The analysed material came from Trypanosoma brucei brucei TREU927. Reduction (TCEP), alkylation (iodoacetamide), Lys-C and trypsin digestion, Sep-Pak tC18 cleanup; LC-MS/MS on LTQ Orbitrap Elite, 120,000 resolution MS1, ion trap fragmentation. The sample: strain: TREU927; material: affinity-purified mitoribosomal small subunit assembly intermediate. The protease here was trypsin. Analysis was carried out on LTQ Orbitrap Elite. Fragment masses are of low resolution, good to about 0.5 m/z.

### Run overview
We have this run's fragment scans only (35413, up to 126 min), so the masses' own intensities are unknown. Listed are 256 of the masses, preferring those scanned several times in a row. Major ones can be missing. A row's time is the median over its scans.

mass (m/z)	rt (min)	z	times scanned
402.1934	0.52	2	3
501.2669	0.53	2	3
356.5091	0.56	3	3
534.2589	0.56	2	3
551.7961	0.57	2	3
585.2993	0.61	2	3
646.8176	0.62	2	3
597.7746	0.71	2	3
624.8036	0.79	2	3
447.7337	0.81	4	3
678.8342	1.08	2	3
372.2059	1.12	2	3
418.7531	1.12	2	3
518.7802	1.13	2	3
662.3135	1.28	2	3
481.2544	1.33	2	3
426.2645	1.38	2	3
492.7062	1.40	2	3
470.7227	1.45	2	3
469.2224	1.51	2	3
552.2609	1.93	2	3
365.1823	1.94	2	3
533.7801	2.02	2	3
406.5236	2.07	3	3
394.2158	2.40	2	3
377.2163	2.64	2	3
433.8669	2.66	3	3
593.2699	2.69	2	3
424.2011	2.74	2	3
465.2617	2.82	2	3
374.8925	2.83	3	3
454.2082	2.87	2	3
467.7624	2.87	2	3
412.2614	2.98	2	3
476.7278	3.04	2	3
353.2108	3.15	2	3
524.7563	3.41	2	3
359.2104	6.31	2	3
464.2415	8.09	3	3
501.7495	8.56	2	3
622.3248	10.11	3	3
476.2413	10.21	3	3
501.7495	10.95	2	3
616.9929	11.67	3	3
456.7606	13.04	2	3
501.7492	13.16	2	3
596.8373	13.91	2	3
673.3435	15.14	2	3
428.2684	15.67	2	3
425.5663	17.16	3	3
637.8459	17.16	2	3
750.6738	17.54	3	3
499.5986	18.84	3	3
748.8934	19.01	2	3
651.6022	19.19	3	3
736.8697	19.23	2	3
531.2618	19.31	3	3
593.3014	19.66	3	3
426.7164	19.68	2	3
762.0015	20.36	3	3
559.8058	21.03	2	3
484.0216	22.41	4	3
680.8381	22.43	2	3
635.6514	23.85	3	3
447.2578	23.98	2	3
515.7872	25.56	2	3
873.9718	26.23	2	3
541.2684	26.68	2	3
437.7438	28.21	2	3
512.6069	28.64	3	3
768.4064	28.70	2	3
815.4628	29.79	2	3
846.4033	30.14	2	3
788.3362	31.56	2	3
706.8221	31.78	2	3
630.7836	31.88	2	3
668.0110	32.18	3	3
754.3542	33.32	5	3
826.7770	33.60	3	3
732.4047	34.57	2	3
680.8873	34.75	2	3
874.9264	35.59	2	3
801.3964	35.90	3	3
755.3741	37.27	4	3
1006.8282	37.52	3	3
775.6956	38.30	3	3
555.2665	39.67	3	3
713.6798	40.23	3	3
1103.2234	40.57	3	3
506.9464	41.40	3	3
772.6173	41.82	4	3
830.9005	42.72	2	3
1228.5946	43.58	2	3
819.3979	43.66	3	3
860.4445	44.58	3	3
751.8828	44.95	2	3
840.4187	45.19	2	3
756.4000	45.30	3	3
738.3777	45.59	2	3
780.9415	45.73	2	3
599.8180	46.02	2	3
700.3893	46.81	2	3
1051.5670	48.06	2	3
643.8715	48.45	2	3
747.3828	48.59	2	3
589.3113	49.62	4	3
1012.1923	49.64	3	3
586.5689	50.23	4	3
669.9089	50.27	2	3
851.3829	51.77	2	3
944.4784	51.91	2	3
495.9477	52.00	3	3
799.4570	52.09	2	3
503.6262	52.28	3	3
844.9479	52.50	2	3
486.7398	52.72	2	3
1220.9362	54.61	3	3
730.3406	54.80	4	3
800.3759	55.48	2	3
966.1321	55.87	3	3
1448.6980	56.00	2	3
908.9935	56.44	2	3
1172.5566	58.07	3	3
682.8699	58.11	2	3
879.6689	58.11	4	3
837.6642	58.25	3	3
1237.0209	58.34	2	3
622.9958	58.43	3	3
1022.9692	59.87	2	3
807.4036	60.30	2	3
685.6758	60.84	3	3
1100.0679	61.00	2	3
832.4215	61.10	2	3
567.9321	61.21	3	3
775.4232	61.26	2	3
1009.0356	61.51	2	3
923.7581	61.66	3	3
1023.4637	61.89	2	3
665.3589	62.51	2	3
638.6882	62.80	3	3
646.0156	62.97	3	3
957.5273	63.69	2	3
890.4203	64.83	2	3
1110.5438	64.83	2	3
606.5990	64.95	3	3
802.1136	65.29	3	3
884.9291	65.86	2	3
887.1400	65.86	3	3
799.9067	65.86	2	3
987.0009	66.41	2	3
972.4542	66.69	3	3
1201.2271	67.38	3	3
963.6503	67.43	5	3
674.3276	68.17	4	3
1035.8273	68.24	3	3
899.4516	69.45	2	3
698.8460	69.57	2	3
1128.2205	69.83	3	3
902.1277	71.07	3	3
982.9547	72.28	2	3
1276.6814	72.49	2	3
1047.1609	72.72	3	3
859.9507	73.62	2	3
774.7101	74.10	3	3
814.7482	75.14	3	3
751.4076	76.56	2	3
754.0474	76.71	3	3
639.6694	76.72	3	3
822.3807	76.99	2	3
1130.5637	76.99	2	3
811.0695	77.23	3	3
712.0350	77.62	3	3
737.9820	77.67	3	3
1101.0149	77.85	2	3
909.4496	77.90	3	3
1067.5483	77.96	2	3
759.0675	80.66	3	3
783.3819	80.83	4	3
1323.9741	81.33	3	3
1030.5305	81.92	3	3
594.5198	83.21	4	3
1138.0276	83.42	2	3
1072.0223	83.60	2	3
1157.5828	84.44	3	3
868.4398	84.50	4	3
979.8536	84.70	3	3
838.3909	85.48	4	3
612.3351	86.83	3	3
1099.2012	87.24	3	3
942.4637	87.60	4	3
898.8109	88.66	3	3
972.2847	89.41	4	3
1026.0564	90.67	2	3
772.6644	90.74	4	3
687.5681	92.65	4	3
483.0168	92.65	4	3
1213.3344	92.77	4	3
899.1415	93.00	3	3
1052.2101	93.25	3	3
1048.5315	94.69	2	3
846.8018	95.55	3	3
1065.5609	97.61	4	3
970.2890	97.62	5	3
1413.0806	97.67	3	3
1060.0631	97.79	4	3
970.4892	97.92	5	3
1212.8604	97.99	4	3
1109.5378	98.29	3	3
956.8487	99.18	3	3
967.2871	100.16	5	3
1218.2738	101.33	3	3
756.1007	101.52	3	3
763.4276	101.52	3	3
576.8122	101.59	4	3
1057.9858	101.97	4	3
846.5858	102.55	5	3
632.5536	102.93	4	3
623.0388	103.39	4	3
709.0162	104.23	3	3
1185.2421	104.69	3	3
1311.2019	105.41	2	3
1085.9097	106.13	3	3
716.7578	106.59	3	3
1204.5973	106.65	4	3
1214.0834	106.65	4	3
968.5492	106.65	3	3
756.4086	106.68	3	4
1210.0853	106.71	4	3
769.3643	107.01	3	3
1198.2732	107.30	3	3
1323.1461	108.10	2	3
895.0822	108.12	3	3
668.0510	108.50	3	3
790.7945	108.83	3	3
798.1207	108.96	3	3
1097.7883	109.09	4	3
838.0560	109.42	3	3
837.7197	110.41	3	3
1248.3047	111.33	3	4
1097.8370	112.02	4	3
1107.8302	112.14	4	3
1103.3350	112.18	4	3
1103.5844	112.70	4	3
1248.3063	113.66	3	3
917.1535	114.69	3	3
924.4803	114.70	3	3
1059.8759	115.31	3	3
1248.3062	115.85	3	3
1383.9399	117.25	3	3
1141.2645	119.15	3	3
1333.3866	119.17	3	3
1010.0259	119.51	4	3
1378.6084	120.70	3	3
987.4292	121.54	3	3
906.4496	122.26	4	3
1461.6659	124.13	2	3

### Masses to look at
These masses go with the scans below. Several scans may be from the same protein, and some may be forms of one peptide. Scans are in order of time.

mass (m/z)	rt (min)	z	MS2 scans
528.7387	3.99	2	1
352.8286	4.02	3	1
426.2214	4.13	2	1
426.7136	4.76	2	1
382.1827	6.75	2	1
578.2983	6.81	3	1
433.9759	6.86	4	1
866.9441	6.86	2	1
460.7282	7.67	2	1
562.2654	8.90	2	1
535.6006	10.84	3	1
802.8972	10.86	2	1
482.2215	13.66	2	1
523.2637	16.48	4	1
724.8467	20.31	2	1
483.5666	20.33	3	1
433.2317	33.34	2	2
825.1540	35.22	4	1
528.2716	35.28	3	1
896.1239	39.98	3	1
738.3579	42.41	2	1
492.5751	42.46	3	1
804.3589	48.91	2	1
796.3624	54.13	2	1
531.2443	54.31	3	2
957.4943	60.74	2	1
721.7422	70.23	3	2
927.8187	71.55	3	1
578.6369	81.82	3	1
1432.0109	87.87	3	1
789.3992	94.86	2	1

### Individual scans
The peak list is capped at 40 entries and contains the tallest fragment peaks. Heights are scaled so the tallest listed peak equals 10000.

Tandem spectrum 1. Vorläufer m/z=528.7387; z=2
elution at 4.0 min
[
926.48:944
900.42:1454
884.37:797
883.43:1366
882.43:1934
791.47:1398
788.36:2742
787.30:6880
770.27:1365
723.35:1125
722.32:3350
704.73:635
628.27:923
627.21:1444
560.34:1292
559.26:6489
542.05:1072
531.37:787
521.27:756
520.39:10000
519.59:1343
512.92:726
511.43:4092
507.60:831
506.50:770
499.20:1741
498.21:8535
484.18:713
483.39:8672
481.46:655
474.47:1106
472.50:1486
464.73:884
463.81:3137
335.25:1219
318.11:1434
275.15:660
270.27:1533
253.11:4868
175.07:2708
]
Identified fragments: 175.07 [y1], 335.25 [y2], 498.21 [y3], 627.21 [y4], 787.30 [y5], 472.50 [y6++], 270.27 [b2], 559.26 [b4], 722.32 [b5], 882.43 [b6], 318.11 [y2-NH3], 770.27 [y5-NH3], 253.11 [b2-NH3], 531.37 [a4], 519.59 [p-H2O++], 499.20 [y3 isotope], 560.34 [b4 isotope], 723.35 [b5 isotope], 788.36 [y5 isotope], 883.43 [b6 isotope]
Match: LRC[Carbamidomethyl]EYC[Carbamidomethyl]R (prob. 99%)

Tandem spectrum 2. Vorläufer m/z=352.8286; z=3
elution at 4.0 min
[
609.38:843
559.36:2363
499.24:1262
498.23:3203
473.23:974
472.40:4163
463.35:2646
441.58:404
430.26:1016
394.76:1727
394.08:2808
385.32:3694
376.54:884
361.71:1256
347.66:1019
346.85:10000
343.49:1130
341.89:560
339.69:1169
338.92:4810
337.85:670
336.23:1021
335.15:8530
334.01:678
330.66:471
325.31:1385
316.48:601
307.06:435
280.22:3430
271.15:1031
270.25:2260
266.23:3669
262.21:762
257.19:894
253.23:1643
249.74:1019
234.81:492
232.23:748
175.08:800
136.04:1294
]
Same neutral mass as scan 1, in a different charge state and at about the same time. The peaks in common include scan 1's b2, b4, y1, y2, y3 and y6++.
Identified fragments: 175.08 [y1], 335.15 [y2], 498.23 [y3], 249.74 [y3++], 394.08 [y5++], 472.40 [y6++], 270.25 [b2], 430.26 [b3], 559.36 [b4], 280.22 [b4++], 361.71 [b5++], 441.58 [b6++], 463.35 [y6-H2O++], 253.23 [b2-NH3], 346.85 [p-H2O+++], 136.04 [imm. Y], 499.24 [y3 isotope]
Match: LRC[Carbamidomethyl]EYC[Carbamidomethyl]R (prob. 99%)

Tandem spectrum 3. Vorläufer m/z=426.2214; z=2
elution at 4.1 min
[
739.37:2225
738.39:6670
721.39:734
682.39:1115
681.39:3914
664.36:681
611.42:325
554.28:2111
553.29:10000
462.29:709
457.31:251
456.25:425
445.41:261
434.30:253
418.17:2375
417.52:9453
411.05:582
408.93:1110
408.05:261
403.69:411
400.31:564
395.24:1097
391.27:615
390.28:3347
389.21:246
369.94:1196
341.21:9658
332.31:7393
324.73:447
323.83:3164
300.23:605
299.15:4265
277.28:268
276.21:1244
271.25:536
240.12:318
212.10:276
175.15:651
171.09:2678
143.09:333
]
Identified fragments: 175.15 [y1], 276.21 [y2], 390.28 [y3], 553.29 [y4], 681.39 [y5], 341.21 [y5++], 738.39 [y6], 369.94 [y6++], 171.09 [b2], 299.15 [b3], 462.29 [b4], 664.36 [y5-NH3], 721.39 [y6-NH3], 143.09 [a2], 271.25 [a3], 434.30 [a4], 417.52 [p-H2O++], 418.17 [p-NH3++], 391.27 [y3 isotope], 554.28 [y4 isotope], 682.39 [y5 isotope], 739.37 [y6 isotope]
Match: IGQYNTR (prob. 99%)

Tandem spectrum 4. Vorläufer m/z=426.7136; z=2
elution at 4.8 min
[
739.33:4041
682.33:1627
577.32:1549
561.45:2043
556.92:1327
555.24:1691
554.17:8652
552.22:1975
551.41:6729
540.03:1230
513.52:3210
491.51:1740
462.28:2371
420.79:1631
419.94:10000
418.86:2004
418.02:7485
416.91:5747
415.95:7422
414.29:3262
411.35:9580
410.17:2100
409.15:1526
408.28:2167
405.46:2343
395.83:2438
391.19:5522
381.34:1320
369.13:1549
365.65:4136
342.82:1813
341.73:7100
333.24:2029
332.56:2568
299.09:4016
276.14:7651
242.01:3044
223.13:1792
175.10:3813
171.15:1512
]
Relative to scan 3, the neutral mass is about 0.98 Da heavier. The peaks in common include that scan's b2, b3, b4, y1 and y2.
Identified fragments: 175.10 [y1], 276.14 [y2], 391.19 [y3], 554.17 [y4], 682.33 [y5], 341.73 [y5++], 739.33 [y6], 171.15 [b2], 299.09 [b3], 462.28 [b4], 577.32 [b5], 418.02 [p-H2O++], 555.24 [y4 isotope]
Match: IGQYN[Deamidated]TR (prob. 99%)

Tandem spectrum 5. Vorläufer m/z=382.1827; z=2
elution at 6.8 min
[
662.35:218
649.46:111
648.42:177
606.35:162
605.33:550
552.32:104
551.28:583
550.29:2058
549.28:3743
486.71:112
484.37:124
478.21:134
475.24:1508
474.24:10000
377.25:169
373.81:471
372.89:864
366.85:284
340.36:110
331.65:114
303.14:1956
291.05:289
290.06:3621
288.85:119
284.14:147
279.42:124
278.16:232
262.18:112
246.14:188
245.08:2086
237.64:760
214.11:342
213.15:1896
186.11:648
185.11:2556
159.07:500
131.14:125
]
Identified fragments: 474.24 [y4], 237.64 [y4++], 605.33 [y5], 303.14 [y5++], 662.35 [y6], 159.07 [b2], 290.06 [b3], 372.89 [p-H2O++], 475.24 [y4 isotope], 606.35 [y5 isotope]
Match: TGMPMAR (prob. 99%)

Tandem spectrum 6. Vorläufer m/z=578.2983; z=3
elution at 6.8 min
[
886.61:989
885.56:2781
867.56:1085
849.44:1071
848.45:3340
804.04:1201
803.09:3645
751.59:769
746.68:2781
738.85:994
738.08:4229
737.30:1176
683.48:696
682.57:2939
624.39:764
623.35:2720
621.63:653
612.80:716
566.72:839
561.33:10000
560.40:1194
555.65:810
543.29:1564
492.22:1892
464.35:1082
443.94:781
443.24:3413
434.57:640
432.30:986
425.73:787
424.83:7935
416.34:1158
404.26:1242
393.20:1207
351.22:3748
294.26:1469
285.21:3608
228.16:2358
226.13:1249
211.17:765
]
Identified fragments: 393.20 [y3], 492.22 [y4], 623.35 [y5], 751.59 [y6], 848.45 [y7], 424.83 [y7++], 682.57 [y12++], 746.68 [y13++], 803.09 [y14++], 885.56 [b8], 443.24 [b8++], 621.63 [b11++], 849.44 [y7 isotope], 886.61 [b8 isotope]
Match: KIQGQSKDPQMVMSR (prob. 99%)

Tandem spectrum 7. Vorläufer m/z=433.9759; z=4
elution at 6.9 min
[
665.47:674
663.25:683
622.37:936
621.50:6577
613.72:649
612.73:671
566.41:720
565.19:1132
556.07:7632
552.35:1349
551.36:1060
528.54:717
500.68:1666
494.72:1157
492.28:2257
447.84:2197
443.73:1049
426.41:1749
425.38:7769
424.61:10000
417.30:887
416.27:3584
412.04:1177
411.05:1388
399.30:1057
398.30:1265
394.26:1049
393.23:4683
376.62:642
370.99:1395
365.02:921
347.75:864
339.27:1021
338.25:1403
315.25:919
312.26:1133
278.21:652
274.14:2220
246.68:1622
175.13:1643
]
Same neutral mass as scan 6, at another charge and at about the same time. The peaks in common include that scan's b8++, b11++, y3, y4 and y7++.
Identified fragments: 175.13 [y1], 393.23 [y3], 492.28 [y4], 246.68 [y4++], 312.26 [y5++], 424.61 [y7++], 278.21 [b5++], 443.73 [b8++], 556.07 [b10++], 621.50 [b11++], 447.84 [b12+++], 394.26 [y3 isotope]
Match: KIQGQSKDPQMVMSR (prob. 99%)

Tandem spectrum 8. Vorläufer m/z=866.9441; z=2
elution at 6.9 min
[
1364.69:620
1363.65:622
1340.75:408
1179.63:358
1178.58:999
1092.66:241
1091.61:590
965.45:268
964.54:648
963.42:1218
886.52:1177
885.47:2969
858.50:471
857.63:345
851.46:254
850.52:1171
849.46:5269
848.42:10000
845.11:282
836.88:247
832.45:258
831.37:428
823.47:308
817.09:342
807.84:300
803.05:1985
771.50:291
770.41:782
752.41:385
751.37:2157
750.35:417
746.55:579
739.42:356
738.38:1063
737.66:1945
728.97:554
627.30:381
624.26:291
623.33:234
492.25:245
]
The same neutral mass as scan 6, at another charge and at about the same time. The peaks in common include scan 6's b8, y4, y5, y6, y7, y13++ and y14++.
Identified fragments: 492.25 [y4], 623.33 [y5], 751.37 [y6], 848.42 [y7], 963.42 [y8], 1091.61 [y9], 1178.58 [y10], 1363.65 [y12], 746.55 [y13++], 803.05 [y14++], 770.41 [b7], 885.47 [b8], 1340.75 [b12], 831.37 [y7-NH3], 624.26 [b6-H2O], 771.50 [b7 isotope], 832.45 [y7-NH3 isotope], 849.46 [y7 isotope], 886.52 [b8 isotope], 1179.63 [y10 isotope], 1364.69 [y12 isotope]
Match: KIQGQSKDPQMVMSR (prob. 99%)

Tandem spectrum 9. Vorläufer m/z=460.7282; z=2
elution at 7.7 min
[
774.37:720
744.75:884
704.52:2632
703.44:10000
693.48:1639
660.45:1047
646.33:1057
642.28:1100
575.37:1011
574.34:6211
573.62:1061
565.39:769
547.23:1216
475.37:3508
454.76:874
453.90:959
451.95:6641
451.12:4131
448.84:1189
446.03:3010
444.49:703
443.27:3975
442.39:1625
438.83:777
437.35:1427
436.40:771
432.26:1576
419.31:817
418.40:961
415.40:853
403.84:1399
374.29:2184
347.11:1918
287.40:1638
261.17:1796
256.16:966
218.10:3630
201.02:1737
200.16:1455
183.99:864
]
Identified fragments: 261.17 [y3], 374.29 [y4], 475.37 [y5], 574.34 [y6], 703.44 [y7], 432.26 [y8++], 218.10 [b2], 347.11 [b3], 547.23 [b5], 660.45 [b6], 774.37 [b8], 642.28 [b6-H2O], 451.95 [p-H2O++], 575.37 [y6 isotope], 704.52 [y7 isotope]
Match: GC[Carbamidomethyl]EVTIGGK (prob. 99%)

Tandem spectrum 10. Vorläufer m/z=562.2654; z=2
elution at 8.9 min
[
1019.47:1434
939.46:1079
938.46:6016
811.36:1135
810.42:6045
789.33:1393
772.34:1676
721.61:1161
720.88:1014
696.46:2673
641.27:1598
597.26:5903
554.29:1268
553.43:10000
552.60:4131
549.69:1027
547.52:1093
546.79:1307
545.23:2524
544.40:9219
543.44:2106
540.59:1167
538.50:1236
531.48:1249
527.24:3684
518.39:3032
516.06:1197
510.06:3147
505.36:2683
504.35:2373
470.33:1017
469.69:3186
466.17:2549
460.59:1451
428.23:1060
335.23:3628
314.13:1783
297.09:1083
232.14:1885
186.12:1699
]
Identified fragments: 335.23 [y3], 466.17 [y4], 597.26 [y5], 696.46 [y6], 810.42 [y7], 938.46 [y8], 469.69 [y8++], 505.36 [y9++], 186.12 [b2], 314.13 [b3], 428.23 [b4], 527.24 [b5], 789.33 [b7], 297.09 [b3-NH3], 641.27 [b6-NH3], 772.34 [b7-NH3], 553.43 [p-H2O++], 811.36 [y7 isotope], 939.46 [y8 isotope]
Match: NAQNVMMSTK (prob. 99%)

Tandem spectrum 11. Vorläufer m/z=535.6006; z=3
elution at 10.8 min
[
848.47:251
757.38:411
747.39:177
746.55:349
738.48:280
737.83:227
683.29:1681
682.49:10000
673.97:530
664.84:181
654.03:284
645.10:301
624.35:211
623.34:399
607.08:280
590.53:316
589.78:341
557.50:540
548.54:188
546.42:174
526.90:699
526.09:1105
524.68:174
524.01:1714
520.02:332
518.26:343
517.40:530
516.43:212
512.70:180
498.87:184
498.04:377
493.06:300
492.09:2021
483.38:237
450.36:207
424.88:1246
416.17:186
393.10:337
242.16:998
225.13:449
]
Relative to scan 6, the neutral mass is about 128.09 Da lighter. Recurring here: scan 6's y3, y5, y7, y7++, y12++ and y13++. Shifted by that mass, divided by the ion's charge: that scan's b8 to 757.38 (b7 here), b11++ to 557.50 (b10++ here).
Identified fragments: 393.10 [y3], 623.34 [y5], 848.47 [y7], 424.88 [y7++], 589.78 [y10++], 654.03 [y11++], 682.49 [y12++], 746.55 [y13++], 242.16 [b2], 757.38 [b7], 557.50 [b10++], 225.13 [b2-NH3]
Match: IQGQSKDPQMVMSR (prob. 99%)

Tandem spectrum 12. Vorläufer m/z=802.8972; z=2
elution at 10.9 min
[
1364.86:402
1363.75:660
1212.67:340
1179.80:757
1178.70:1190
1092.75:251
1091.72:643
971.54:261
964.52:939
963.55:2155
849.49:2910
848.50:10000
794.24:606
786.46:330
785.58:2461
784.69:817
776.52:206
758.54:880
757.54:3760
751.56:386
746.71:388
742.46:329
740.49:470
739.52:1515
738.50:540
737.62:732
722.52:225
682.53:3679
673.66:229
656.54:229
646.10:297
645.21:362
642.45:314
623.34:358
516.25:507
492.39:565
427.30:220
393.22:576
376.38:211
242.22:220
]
The same neutral mass as scan 11, in a different charge state and at about the same time. Shared peaks include scan 11's b2, b7, y3, y5, y7, y12++ and y13++.
Identified fragments: 393.22 [y3], 492.39 [y4], 623.34 [y5], 751.56 [y6], 848.50 [y7], 963.55 [y8], 1091.72 [y9], 1178.70 [y10], 1363.75 [y12], 682.53 [y12++], 746.71 [y13++], 242.22 [b2], 427.30 [b4], 642.45 [b6], 757.54 [b7], 1212.67 [b11], 376.38 [y3-NH3], 737.62 [y13-H2O++], 739.52 [b7-H2O], 794.24 [p-H2O++], 758.54 [b7 isotope], 849.49 [y7 isotope], 964.52 [y8 isotope], 1092.75 [y9 isotope], 1179.80 [y10 isotope], 1364.86 [y12 isotope]
Match: IQGQSKDPQMVMSR (prob. 99%)

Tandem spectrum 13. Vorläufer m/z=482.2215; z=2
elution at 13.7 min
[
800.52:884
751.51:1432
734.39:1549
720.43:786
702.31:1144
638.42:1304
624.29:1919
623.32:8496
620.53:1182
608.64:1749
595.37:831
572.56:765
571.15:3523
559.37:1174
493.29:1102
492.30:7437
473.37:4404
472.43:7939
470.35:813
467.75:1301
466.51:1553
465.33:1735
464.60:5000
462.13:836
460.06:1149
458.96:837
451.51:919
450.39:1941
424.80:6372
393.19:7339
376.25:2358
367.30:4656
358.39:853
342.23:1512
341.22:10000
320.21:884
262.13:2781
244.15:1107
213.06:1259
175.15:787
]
Compared with scan 12, this peptide measures about 641.35 Da lighter. Recurring here: scan 12's y3, y4, y5 and y6. Moved by the same mass: scan 12's b11 to 571.15 (b5 here).
Identified fragments: 175.15 [y1], 262.13 [y2], 393.19 [y3], 492.30 [y4], 623.32 [y5], 751.51 [y6], 424.80 [y7++], 213.06 [b2], 341.22 [b3], 571.15 [b5], 702.31 [b6], 244.15 [y2-H2O], 734.39 [y6-NH3], 376.25 [y6++ or y3-NH3], 493.29 [y4 isotope], 624.29 [y5 isotope]
Match: DPQMVMSR (prob. 99%)

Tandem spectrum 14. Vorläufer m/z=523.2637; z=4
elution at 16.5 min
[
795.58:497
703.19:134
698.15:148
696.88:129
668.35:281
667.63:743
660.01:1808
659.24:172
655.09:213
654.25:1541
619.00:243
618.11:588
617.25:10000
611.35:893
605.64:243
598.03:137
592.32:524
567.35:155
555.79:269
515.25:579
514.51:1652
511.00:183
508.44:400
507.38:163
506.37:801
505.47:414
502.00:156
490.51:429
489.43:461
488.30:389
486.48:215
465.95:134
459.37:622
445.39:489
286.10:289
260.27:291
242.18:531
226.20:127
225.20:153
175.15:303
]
Identified fragments: 260.27 [y2], 489.43 [y8++], 667.63 [y11++], 617.25 [y16+++], 660.01 [y17+++], 514.51 [b5], 611.35 [b16+++ or y16-H2O+++]
Match: IQGQSKDPQMVMSRDELK (prob. 85%); else other (prob. 15%)

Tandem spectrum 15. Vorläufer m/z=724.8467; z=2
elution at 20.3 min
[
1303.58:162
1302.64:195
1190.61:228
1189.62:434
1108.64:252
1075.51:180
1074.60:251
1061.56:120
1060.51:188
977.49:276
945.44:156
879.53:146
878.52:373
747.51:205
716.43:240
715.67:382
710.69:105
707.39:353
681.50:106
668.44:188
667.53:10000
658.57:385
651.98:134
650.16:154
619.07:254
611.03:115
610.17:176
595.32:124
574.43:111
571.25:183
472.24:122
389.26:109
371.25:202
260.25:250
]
Against scan 13, this peptide measures about 485.25 Da heavier. Shifted by that mass, divided by the ion's charge: scan 13's y2 to 747.51 (y6 here), y3 to 878.52 (y7 here), y4 to 977.49 (y8 here), y5 to 1108.64 (y9 here), y7++ to 667.53 (y11++ here).
Identified fragments: 260.25 [y2], 389.26 [y3], 747.51 [y6], 878.52 [y7], 977.49 [y8], 1108.64 [y9], 619.07 [y10++], 667.53 [y11++], 472.24 [b4], 945.44 [b8], 1060.51 [b9], 1189.62 [b10], 1302.64 [b11], 371.25 [y3-H2O], 658.57 [y11-H2O++], 879.53 [y7 isotope], 1061.56 [b9 isotope], 1190.61 [b10 isotope], 1303.58 [b11 isotope]
Match: DPQMVMSRDELK (prob. 99%)

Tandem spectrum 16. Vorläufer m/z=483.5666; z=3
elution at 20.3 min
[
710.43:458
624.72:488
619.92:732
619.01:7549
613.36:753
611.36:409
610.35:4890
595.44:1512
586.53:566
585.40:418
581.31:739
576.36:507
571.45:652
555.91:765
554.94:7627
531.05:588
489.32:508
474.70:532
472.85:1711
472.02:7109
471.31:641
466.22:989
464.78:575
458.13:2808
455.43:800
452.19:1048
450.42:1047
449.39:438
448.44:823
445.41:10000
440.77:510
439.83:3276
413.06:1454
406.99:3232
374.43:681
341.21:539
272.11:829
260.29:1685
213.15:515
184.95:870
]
Same neutral mass as scan 15, at another charge and at about the same time. Recurring here: scan 15's b4, y2 and y10++.
Identified fragments: 260.29 [y2], 374.43 [y6++], 439.83 [y7++], 489.32 [y8++], 554.94 [y9++], 619.01 [y10++], 413.06 [y10+++], 445.41 [y11+++], 213.15 [b2], 341.21 [b3], 472.02 [b4], 571.45 [b5], 531.05 [b9++], 595.44 [b10++], 472.85 [b4 isotope]
Match: DPQMVMSRDELK (prob. 99%)

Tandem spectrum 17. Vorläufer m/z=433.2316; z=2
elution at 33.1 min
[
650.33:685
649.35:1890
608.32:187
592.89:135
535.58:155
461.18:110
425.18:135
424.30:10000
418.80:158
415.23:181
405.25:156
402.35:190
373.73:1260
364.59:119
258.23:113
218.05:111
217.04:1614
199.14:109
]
Identified fragments: 217.04 [y2], 649.35 [b5], 373.73 [b6++ or y6-H2O++], 424.30 [p-H2O++], 650.33 [b5 isotope]
Match: TRFPFPT (prob. 99%)

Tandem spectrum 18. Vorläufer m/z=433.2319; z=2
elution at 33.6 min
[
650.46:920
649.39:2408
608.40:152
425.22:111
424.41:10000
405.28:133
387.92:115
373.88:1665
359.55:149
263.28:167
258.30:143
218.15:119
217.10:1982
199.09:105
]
Identified fragments: 217.10 [y2], 405.28 [b3], 649.39 [b5], 373.88 [b6++ or y6-H2O++], 424.41 [p-H2O++], 650.46 [b5 isotope]
Match: TRFPFPT (prob. 98%)

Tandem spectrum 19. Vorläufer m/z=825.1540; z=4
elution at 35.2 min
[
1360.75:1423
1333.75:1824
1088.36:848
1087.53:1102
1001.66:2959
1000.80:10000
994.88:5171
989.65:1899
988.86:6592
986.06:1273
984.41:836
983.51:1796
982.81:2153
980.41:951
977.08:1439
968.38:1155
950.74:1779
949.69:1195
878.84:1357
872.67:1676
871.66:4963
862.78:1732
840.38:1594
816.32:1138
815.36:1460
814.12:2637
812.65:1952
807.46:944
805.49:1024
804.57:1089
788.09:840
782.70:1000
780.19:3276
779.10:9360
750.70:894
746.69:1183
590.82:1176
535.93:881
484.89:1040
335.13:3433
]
Identified fragments: none
Match: no confident match

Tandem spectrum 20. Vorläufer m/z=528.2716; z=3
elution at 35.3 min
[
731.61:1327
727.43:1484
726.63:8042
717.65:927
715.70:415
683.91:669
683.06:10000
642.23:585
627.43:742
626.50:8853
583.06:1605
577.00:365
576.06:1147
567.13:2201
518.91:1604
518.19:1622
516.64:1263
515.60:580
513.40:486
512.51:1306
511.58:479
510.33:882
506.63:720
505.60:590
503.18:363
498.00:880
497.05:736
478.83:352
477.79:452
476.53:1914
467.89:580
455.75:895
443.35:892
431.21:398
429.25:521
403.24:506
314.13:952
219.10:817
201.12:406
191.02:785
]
Identified fragments: none
Match: no confident match

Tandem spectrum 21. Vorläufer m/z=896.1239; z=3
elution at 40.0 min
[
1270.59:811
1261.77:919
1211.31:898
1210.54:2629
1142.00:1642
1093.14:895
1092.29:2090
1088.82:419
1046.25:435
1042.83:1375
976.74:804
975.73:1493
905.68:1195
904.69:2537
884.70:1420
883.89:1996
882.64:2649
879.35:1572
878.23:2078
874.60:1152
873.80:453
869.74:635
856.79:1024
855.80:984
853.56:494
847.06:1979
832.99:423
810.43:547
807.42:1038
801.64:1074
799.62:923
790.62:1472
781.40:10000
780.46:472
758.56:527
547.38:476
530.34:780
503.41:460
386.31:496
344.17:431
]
Identified fragments: none
Match: no reliable match

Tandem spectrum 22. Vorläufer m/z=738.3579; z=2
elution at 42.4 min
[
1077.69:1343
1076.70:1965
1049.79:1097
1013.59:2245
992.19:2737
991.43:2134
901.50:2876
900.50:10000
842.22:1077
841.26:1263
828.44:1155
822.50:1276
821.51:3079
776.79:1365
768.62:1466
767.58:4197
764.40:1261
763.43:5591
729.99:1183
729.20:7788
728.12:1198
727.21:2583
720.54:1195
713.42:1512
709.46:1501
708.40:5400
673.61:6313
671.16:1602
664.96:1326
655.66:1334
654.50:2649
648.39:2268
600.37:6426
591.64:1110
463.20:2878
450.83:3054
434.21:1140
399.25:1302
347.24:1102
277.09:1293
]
Identified fragments: 434.21 [y3], 648.39 [y5], 763.43 [y6], 900.50 [y7], 450.83 [y7++], 1013.59 [y8], 600.37 [y9++], 664.96 [y10++], 277.09 [b2], 463.20 [b3], 713.42 [b5], 828.44 [b6], 729.20 [p-H2O++], 764.40 [y6 isotope], 901.50 [y7 isotope]
Match: FEWIHDTLC[Carbamidomethyl]VR (prob. 99%)

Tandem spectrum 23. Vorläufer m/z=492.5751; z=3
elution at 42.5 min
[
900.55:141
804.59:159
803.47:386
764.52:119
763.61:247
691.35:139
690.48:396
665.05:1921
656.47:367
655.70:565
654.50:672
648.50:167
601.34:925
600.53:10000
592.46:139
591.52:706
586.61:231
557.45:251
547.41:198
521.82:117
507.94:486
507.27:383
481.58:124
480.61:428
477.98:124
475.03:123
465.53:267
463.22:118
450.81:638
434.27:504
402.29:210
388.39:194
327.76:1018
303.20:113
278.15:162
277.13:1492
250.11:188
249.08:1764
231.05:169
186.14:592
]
The same neutral mass as scan 22, in a different charge state and at about the same time. The peaks in common include that scan's b2, y3, y6, y7++, y9++ and y10++.
Identified fragments: 434.27 [y3], 763.61 [y6], 450.81 [y7++], 507.27 [y8++], 600.53 [y9++], 665.05 [y10++], 277.13 [b2], 465.53 [b7++], 591.52 [y9-H2O++], 249.08 [a2], 764.52 [y6 isotope]
Match: FEWIHDTLC[Carbamidomethyl]VR (prob. 99%)

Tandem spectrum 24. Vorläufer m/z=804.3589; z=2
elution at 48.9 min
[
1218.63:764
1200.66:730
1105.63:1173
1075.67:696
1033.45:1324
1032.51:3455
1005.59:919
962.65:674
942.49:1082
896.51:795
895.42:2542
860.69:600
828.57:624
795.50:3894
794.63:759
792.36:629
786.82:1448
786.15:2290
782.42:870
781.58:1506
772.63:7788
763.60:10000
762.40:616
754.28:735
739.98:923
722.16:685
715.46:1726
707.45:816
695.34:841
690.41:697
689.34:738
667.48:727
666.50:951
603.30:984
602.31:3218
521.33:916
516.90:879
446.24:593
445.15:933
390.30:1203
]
Identified fragments: 390.30 [y3], 521.33 [y4], 707.45 [y5], 895.42 [y7], 1032.51 [y8], 516.90 [y8++], 666.50 [y10++], 739.98 [y11++], 1218.63 [b9], 689.34 [y5-H2O], 445.15 [b3-H2O], 695.34 [b5-H2O], 1200.66 [b9-H2O], 795.50 [p-H2O++], 896.51 [y7 isotope], 1033.45 [y8 isotope]
Match: EM[Oxidation]WLHSTWMWGK (prob. 99%)

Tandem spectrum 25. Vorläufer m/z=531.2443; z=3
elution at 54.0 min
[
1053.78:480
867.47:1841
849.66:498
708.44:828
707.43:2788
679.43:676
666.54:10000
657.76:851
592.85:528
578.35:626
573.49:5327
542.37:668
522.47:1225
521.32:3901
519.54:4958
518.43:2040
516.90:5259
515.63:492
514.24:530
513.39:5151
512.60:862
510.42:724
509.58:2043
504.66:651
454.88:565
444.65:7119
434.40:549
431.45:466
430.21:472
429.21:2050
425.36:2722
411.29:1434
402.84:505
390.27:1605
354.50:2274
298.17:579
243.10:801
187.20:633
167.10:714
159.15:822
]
Compared with scan 24, the neutral mass is about 15.99 Da lighter. The peaks in common include that scan's y3, y4, y5, y8++ and y10++.
Identified fragments: 390.27 [y3], 521.32 [y4], 707.43 [y5], 354.50 [y5++], 516.90 [y8++], 573.49 [y9++], 666.54 [y10++], 444.65 [y10+++], 187.20 [y2-NH3], 243.10 [b2-H2O], 429.21 [b3-H2O], 542.37 [b4-H2O], 679.43 [b5-H2O], 867.47 [b7-H2O], 434.40 [b7-H2O++], 592.85 [b9-H2O++], 657.76 [y10-H2O++ or y10-NH3++], 159.15 [imm. W], 430.21 [b3-H2O isotope], 522.47 [y4 isotope], 708.44 [y5 isotope]
Match: EMWLHSTWMWGK (prob. 99%)

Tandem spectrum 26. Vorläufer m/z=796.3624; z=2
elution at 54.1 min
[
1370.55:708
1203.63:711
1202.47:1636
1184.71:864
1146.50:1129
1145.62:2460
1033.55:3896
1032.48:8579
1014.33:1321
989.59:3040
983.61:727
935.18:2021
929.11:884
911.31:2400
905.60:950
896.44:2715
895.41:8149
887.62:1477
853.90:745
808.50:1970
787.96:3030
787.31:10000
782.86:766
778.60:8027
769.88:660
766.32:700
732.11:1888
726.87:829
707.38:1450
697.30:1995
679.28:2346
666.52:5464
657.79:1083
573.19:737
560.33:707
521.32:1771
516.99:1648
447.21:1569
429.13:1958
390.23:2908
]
The same neutral mass as scan 25, at another charge and at about the same time. Shared peaks include that scan's y3, y4, y5, y8++, y9++ and y10++.
Identified fragments: 390.23 [y3], 521.32 [y4], 707.38 [y5], 808.50 [y6], 895.41 [y7], 1032.48 [y8], 516.99 [y8++], 1145.62 [y9], 573.19 [y9++], 666.52 [y10++], 732.11 [y11++], 447.21 [b3], 560.33 [b4], 697.30 [b5], 1202.47 [b9], 429.13 [b3-H2O], 679.28 [b5-H2O], 766.32 [b6-H2O], 1370.55 [b10-H2O], 787.31 [p-H2O++], 896.44 [y7 isotope], 1033.55 [y8 isotope], 1146.50 [y9 isotope], 1203.63 [b9 isotope]
Match: EMWLHSTWMWGK (prob. 99%)

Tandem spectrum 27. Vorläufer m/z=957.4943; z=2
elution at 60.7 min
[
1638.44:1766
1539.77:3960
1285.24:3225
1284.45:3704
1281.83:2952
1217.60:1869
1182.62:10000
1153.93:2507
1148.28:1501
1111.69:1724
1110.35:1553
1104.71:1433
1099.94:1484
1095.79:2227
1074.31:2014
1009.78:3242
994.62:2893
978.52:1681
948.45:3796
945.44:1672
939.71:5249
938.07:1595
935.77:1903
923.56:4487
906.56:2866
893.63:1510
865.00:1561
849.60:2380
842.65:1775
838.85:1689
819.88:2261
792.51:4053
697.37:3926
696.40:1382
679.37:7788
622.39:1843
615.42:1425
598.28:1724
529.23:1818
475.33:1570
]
Identified fragments: 475.33 [y4], 622.39 [y5], 679.37 [y6], 792.51 [y7], 923.56 [y8], 994.62 [y9], 1095.79 [y10], 1182.62 [y11], 1281.83 [y12], 1539.77 [y16], 819.88 [y17++], 893.63 [y18++], 906.56 [y8-NH3], 529.23 [b6-NH3], 615.42 [b7-H2O], 1104.71 [b12-H2O], 1217.60 [b13-H2O], 948.45 [p-H2O++]
Match: QFVGGGSVSTAMLGFSQLK (prob. 99%)

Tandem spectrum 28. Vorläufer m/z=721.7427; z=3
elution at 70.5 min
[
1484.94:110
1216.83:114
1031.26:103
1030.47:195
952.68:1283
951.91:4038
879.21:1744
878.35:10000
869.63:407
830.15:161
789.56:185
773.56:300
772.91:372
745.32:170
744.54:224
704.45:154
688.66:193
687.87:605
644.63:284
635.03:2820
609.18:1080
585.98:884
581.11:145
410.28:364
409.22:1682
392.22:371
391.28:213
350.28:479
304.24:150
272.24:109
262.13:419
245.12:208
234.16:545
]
Identified fragments: 272.24 [y2], 1216.83 [y11], 609.18 [y11++], 644.63 [y12++], 687.87 [y13++], 744.54 [y14++], 772.91 [y15++], 878.35 [y17++], 585.98 [y17+++], 951.91 [y18++], 635.03 [y18+++], 262.13 [b2], 409.22 [b3], 245.12 [b2-NH3], 391.28 [b3-H2O], 392.22 [b3-NH3], 234.16 [a2], 410.28 [b3 isotope]
Match: NFFPLGLSAGPLNSHILLPR (prob. 90%)

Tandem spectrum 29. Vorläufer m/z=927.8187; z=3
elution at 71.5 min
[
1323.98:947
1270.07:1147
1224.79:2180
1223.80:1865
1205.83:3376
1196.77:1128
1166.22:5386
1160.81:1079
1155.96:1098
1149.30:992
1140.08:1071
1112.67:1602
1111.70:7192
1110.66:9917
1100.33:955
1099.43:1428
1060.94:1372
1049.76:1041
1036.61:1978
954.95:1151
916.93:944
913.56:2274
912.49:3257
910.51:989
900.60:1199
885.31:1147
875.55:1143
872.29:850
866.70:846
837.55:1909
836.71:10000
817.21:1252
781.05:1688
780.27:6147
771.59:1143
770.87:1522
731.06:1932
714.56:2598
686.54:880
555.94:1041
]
Identified fragments: 686.54 [y6], 1110.66 [y10], 555.94 [y10++], 1223.80 [y11], 780.27 [b13++], 836.71 [b14++], 885.31 [b15++], 1099.43 [b19++], 1270.07 [b22++], 770.87 [b13-H2O++], 1111.70 [y10 isotope]
Match: IMRPQSMIEEDEVLPDVITVIEPK (prob. 90%)

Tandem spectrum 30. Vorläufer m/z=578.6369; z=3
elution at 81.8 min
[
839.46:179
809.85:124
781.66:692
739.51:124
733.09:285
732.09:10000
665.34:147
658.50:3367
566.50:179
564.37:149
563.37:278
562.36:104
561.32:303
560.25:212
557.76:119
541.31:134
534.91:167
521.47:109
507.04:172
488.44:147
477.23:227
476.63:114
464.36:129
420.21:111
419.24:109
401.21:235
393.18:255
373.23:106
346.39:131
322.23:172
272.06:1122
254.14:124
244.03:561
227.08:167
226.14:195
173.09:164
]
Identified fragments: 563.37 [y4], 477.23 [y7++], 658.50 [y10++], 732.09 [y11++], 781.66 [y12++], 272.06 [b3], 401.21 [b4-H2O], 244.03 [a3]
Match: DGVFYAELFEFLKR (prob. 99%)

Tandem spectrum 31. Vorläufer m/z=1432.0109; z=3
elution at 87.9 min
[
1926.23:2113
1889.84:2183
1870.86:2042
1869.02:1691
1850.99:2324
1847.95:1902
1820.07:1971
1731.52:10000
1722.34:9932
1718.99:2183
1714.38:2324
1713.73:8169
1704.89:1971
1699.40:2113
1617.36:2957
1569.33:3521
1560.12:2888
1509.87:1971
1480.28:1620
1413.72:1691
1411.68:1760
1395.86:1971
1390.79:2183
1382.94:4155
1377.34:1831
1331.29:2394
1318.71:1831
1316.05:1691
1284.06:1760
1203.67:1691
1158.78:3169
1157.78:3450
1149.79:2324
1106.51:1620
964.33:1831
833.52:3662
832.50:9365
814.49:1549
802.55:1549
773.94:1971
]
Identified fragments: none
Match: none found

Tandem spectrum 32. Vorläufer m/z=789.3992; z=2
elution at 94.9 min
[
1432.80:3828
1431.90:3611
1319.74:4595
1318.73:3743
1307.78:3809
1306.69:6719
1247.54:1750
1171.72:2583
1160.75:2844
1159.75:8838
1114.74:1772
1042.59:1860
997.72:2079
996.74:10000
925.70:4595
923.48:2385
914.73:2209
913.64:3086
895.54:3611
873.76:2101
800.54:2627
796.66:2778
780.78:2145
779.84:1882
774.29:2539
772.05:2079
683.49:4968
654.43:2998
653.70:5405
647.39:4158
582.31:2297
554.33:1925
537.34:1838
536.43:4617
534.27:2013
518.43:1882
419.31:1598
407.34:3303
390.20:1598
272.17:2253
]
Identified fragments: 407.34 [y3], 536.43 [y4], 683.49 [y5], 796.66 [y6], 925.70 [y7], 996.74 [y8], 1159.75 [y9], 1306.69 [y10], 272.17 [b3], 419.31 [b4], 582.31 [b5], 895.54 [b8], 1042.59 [b9], 1171.72 [b10], 1318.73 [b11], 1431.90 [b12], 518.43 [y4-H2O], 554.33 [a5], 780.78 [p-H2O++], 537.34 [y4 isotope], 997.72 [y8 isotope], 1160.75 [y9 isotope], 1307.78 [y10 isotope], 1432.80 [b12 isotope]
Match: DGVFYAELFEFLK (prob. 99%)

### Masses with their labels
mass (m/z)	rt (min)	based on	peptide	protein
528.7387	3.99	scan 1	LRC[Carbamidomethyl]EYC[Carbamidomethyl]R	Tb04.3I12.370
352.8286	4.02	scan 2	LRC[Carbamidomethyl]EYC[Carbamidomethyl]R	Tb04.3I12.370
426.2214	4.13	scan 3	IGQYNTR	Tb04.3I12.370
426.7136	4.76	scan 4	IGQYN[Deamidated]TR	Tb04.3I12.370
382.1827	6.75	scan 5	TGMPMAR	Tb04.3I12.370
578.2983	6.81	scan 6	KIQGQSKDPQMVMSR	Tb04.3I12.370
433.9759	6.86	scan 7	KIQGQSKDPQMVMSR	Tb04.3I12.370
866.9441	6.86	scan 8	KIQGQSKDPQMVMSR	Tb04.3I12.370
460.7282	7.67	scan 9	GC[Carbamidomethyl]EVTIGGK	40S ribosomal protein S3 (Q38EW1)
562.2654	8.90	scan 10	NAQNVMMSTK	Archaic translocase outer mitochondrial membrane 40 (Q38E31)
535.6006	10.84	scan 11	IQGQSKDPQMVMSR	Tb04.3I12.370
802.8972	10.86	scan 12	IQGQSKDPQMVMSR	Tb04.3I12.370
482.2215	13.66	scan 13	DPQMVMSR	Tb04.3I12.370
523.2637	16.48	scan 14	IQGQSKDPQMVMSRDELK	Tb04.3I12.370
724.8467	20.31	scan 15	DPQMVMSRDELK	Tb04.3I12.370
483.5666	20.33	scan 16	DPQMVMSRDELK	Tb04.3I12.370
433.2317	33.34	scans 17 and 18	TRFPFPT	Tb04.3I12.370
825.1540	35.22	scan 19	unassigned	-
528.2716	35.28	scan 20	unassigned	-
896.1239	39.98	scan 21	unassigned	-
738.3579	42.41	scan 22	FEWIHDTLC[Carbamidomethyl]VR	Tb04.3I12.370
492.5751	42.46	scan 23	FEWIHDTLC[Carbamidomethyl]VR	Tb04.3I12.370
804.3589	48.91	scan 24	EM[Oxidation]WLHSTWMWGK	Tb04.3I12.370
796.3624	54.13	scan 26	EMWLHSTWMWGK	Tb04.3I12.370
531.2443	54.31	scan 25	EMWLHSTWMWGK	Tb04.3I12.370
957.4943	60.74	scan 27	QFVGGGSVSTAMLGFSQLK	Archaic translocase outer mitochondrial membrane 40 (Q38E31)
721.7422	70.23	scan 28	NFFPLGLSAGPLNSHILLPR	Tb04.3I12.370
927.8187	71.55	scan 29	IMRPQSMIEEDEVLPDVITVIEPK	40S ribosomal protein S3 (Q38EW1)
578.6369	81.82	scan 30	DGVFYAELFEFLKR	40S ribosomal protein S3 (Q38EW1)
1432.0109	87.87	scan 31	unassigned	-
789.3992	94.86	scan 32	DGVFYAELFEFLK	40S ribosomal protein S3 (Q38EW1)

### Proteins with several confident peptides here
- Scans 1, 2, 3, 4, 5, 6, 7, 8, 11, 12, 13, 14, 15, 16, 17, 18, 22, 23, 24, 25, 26 and 28: 12 peptides of Uncharacterized protein (Tb04.3I12.370, Q583E9). These scans cover residues 19-38, 51-87, 98-109, 127-133, 169-175 and 178-184 of its 184 residues.
- Scans 9, 29, 30 and 32: 4 peptides of 40S ribosomal protein S3 (Tb09.160.4450, Q38EW1). These scans cover residues 65-78, 184-192 and 239-262 of its 266 residues.
- Scans 10 and 27: 2 peptides of Archaic translocase outer mitochondrial membrane 40 (Tb09.211.1240, Q38E31). These scans cover residues 100-109 and 293-311 of its 351 residues.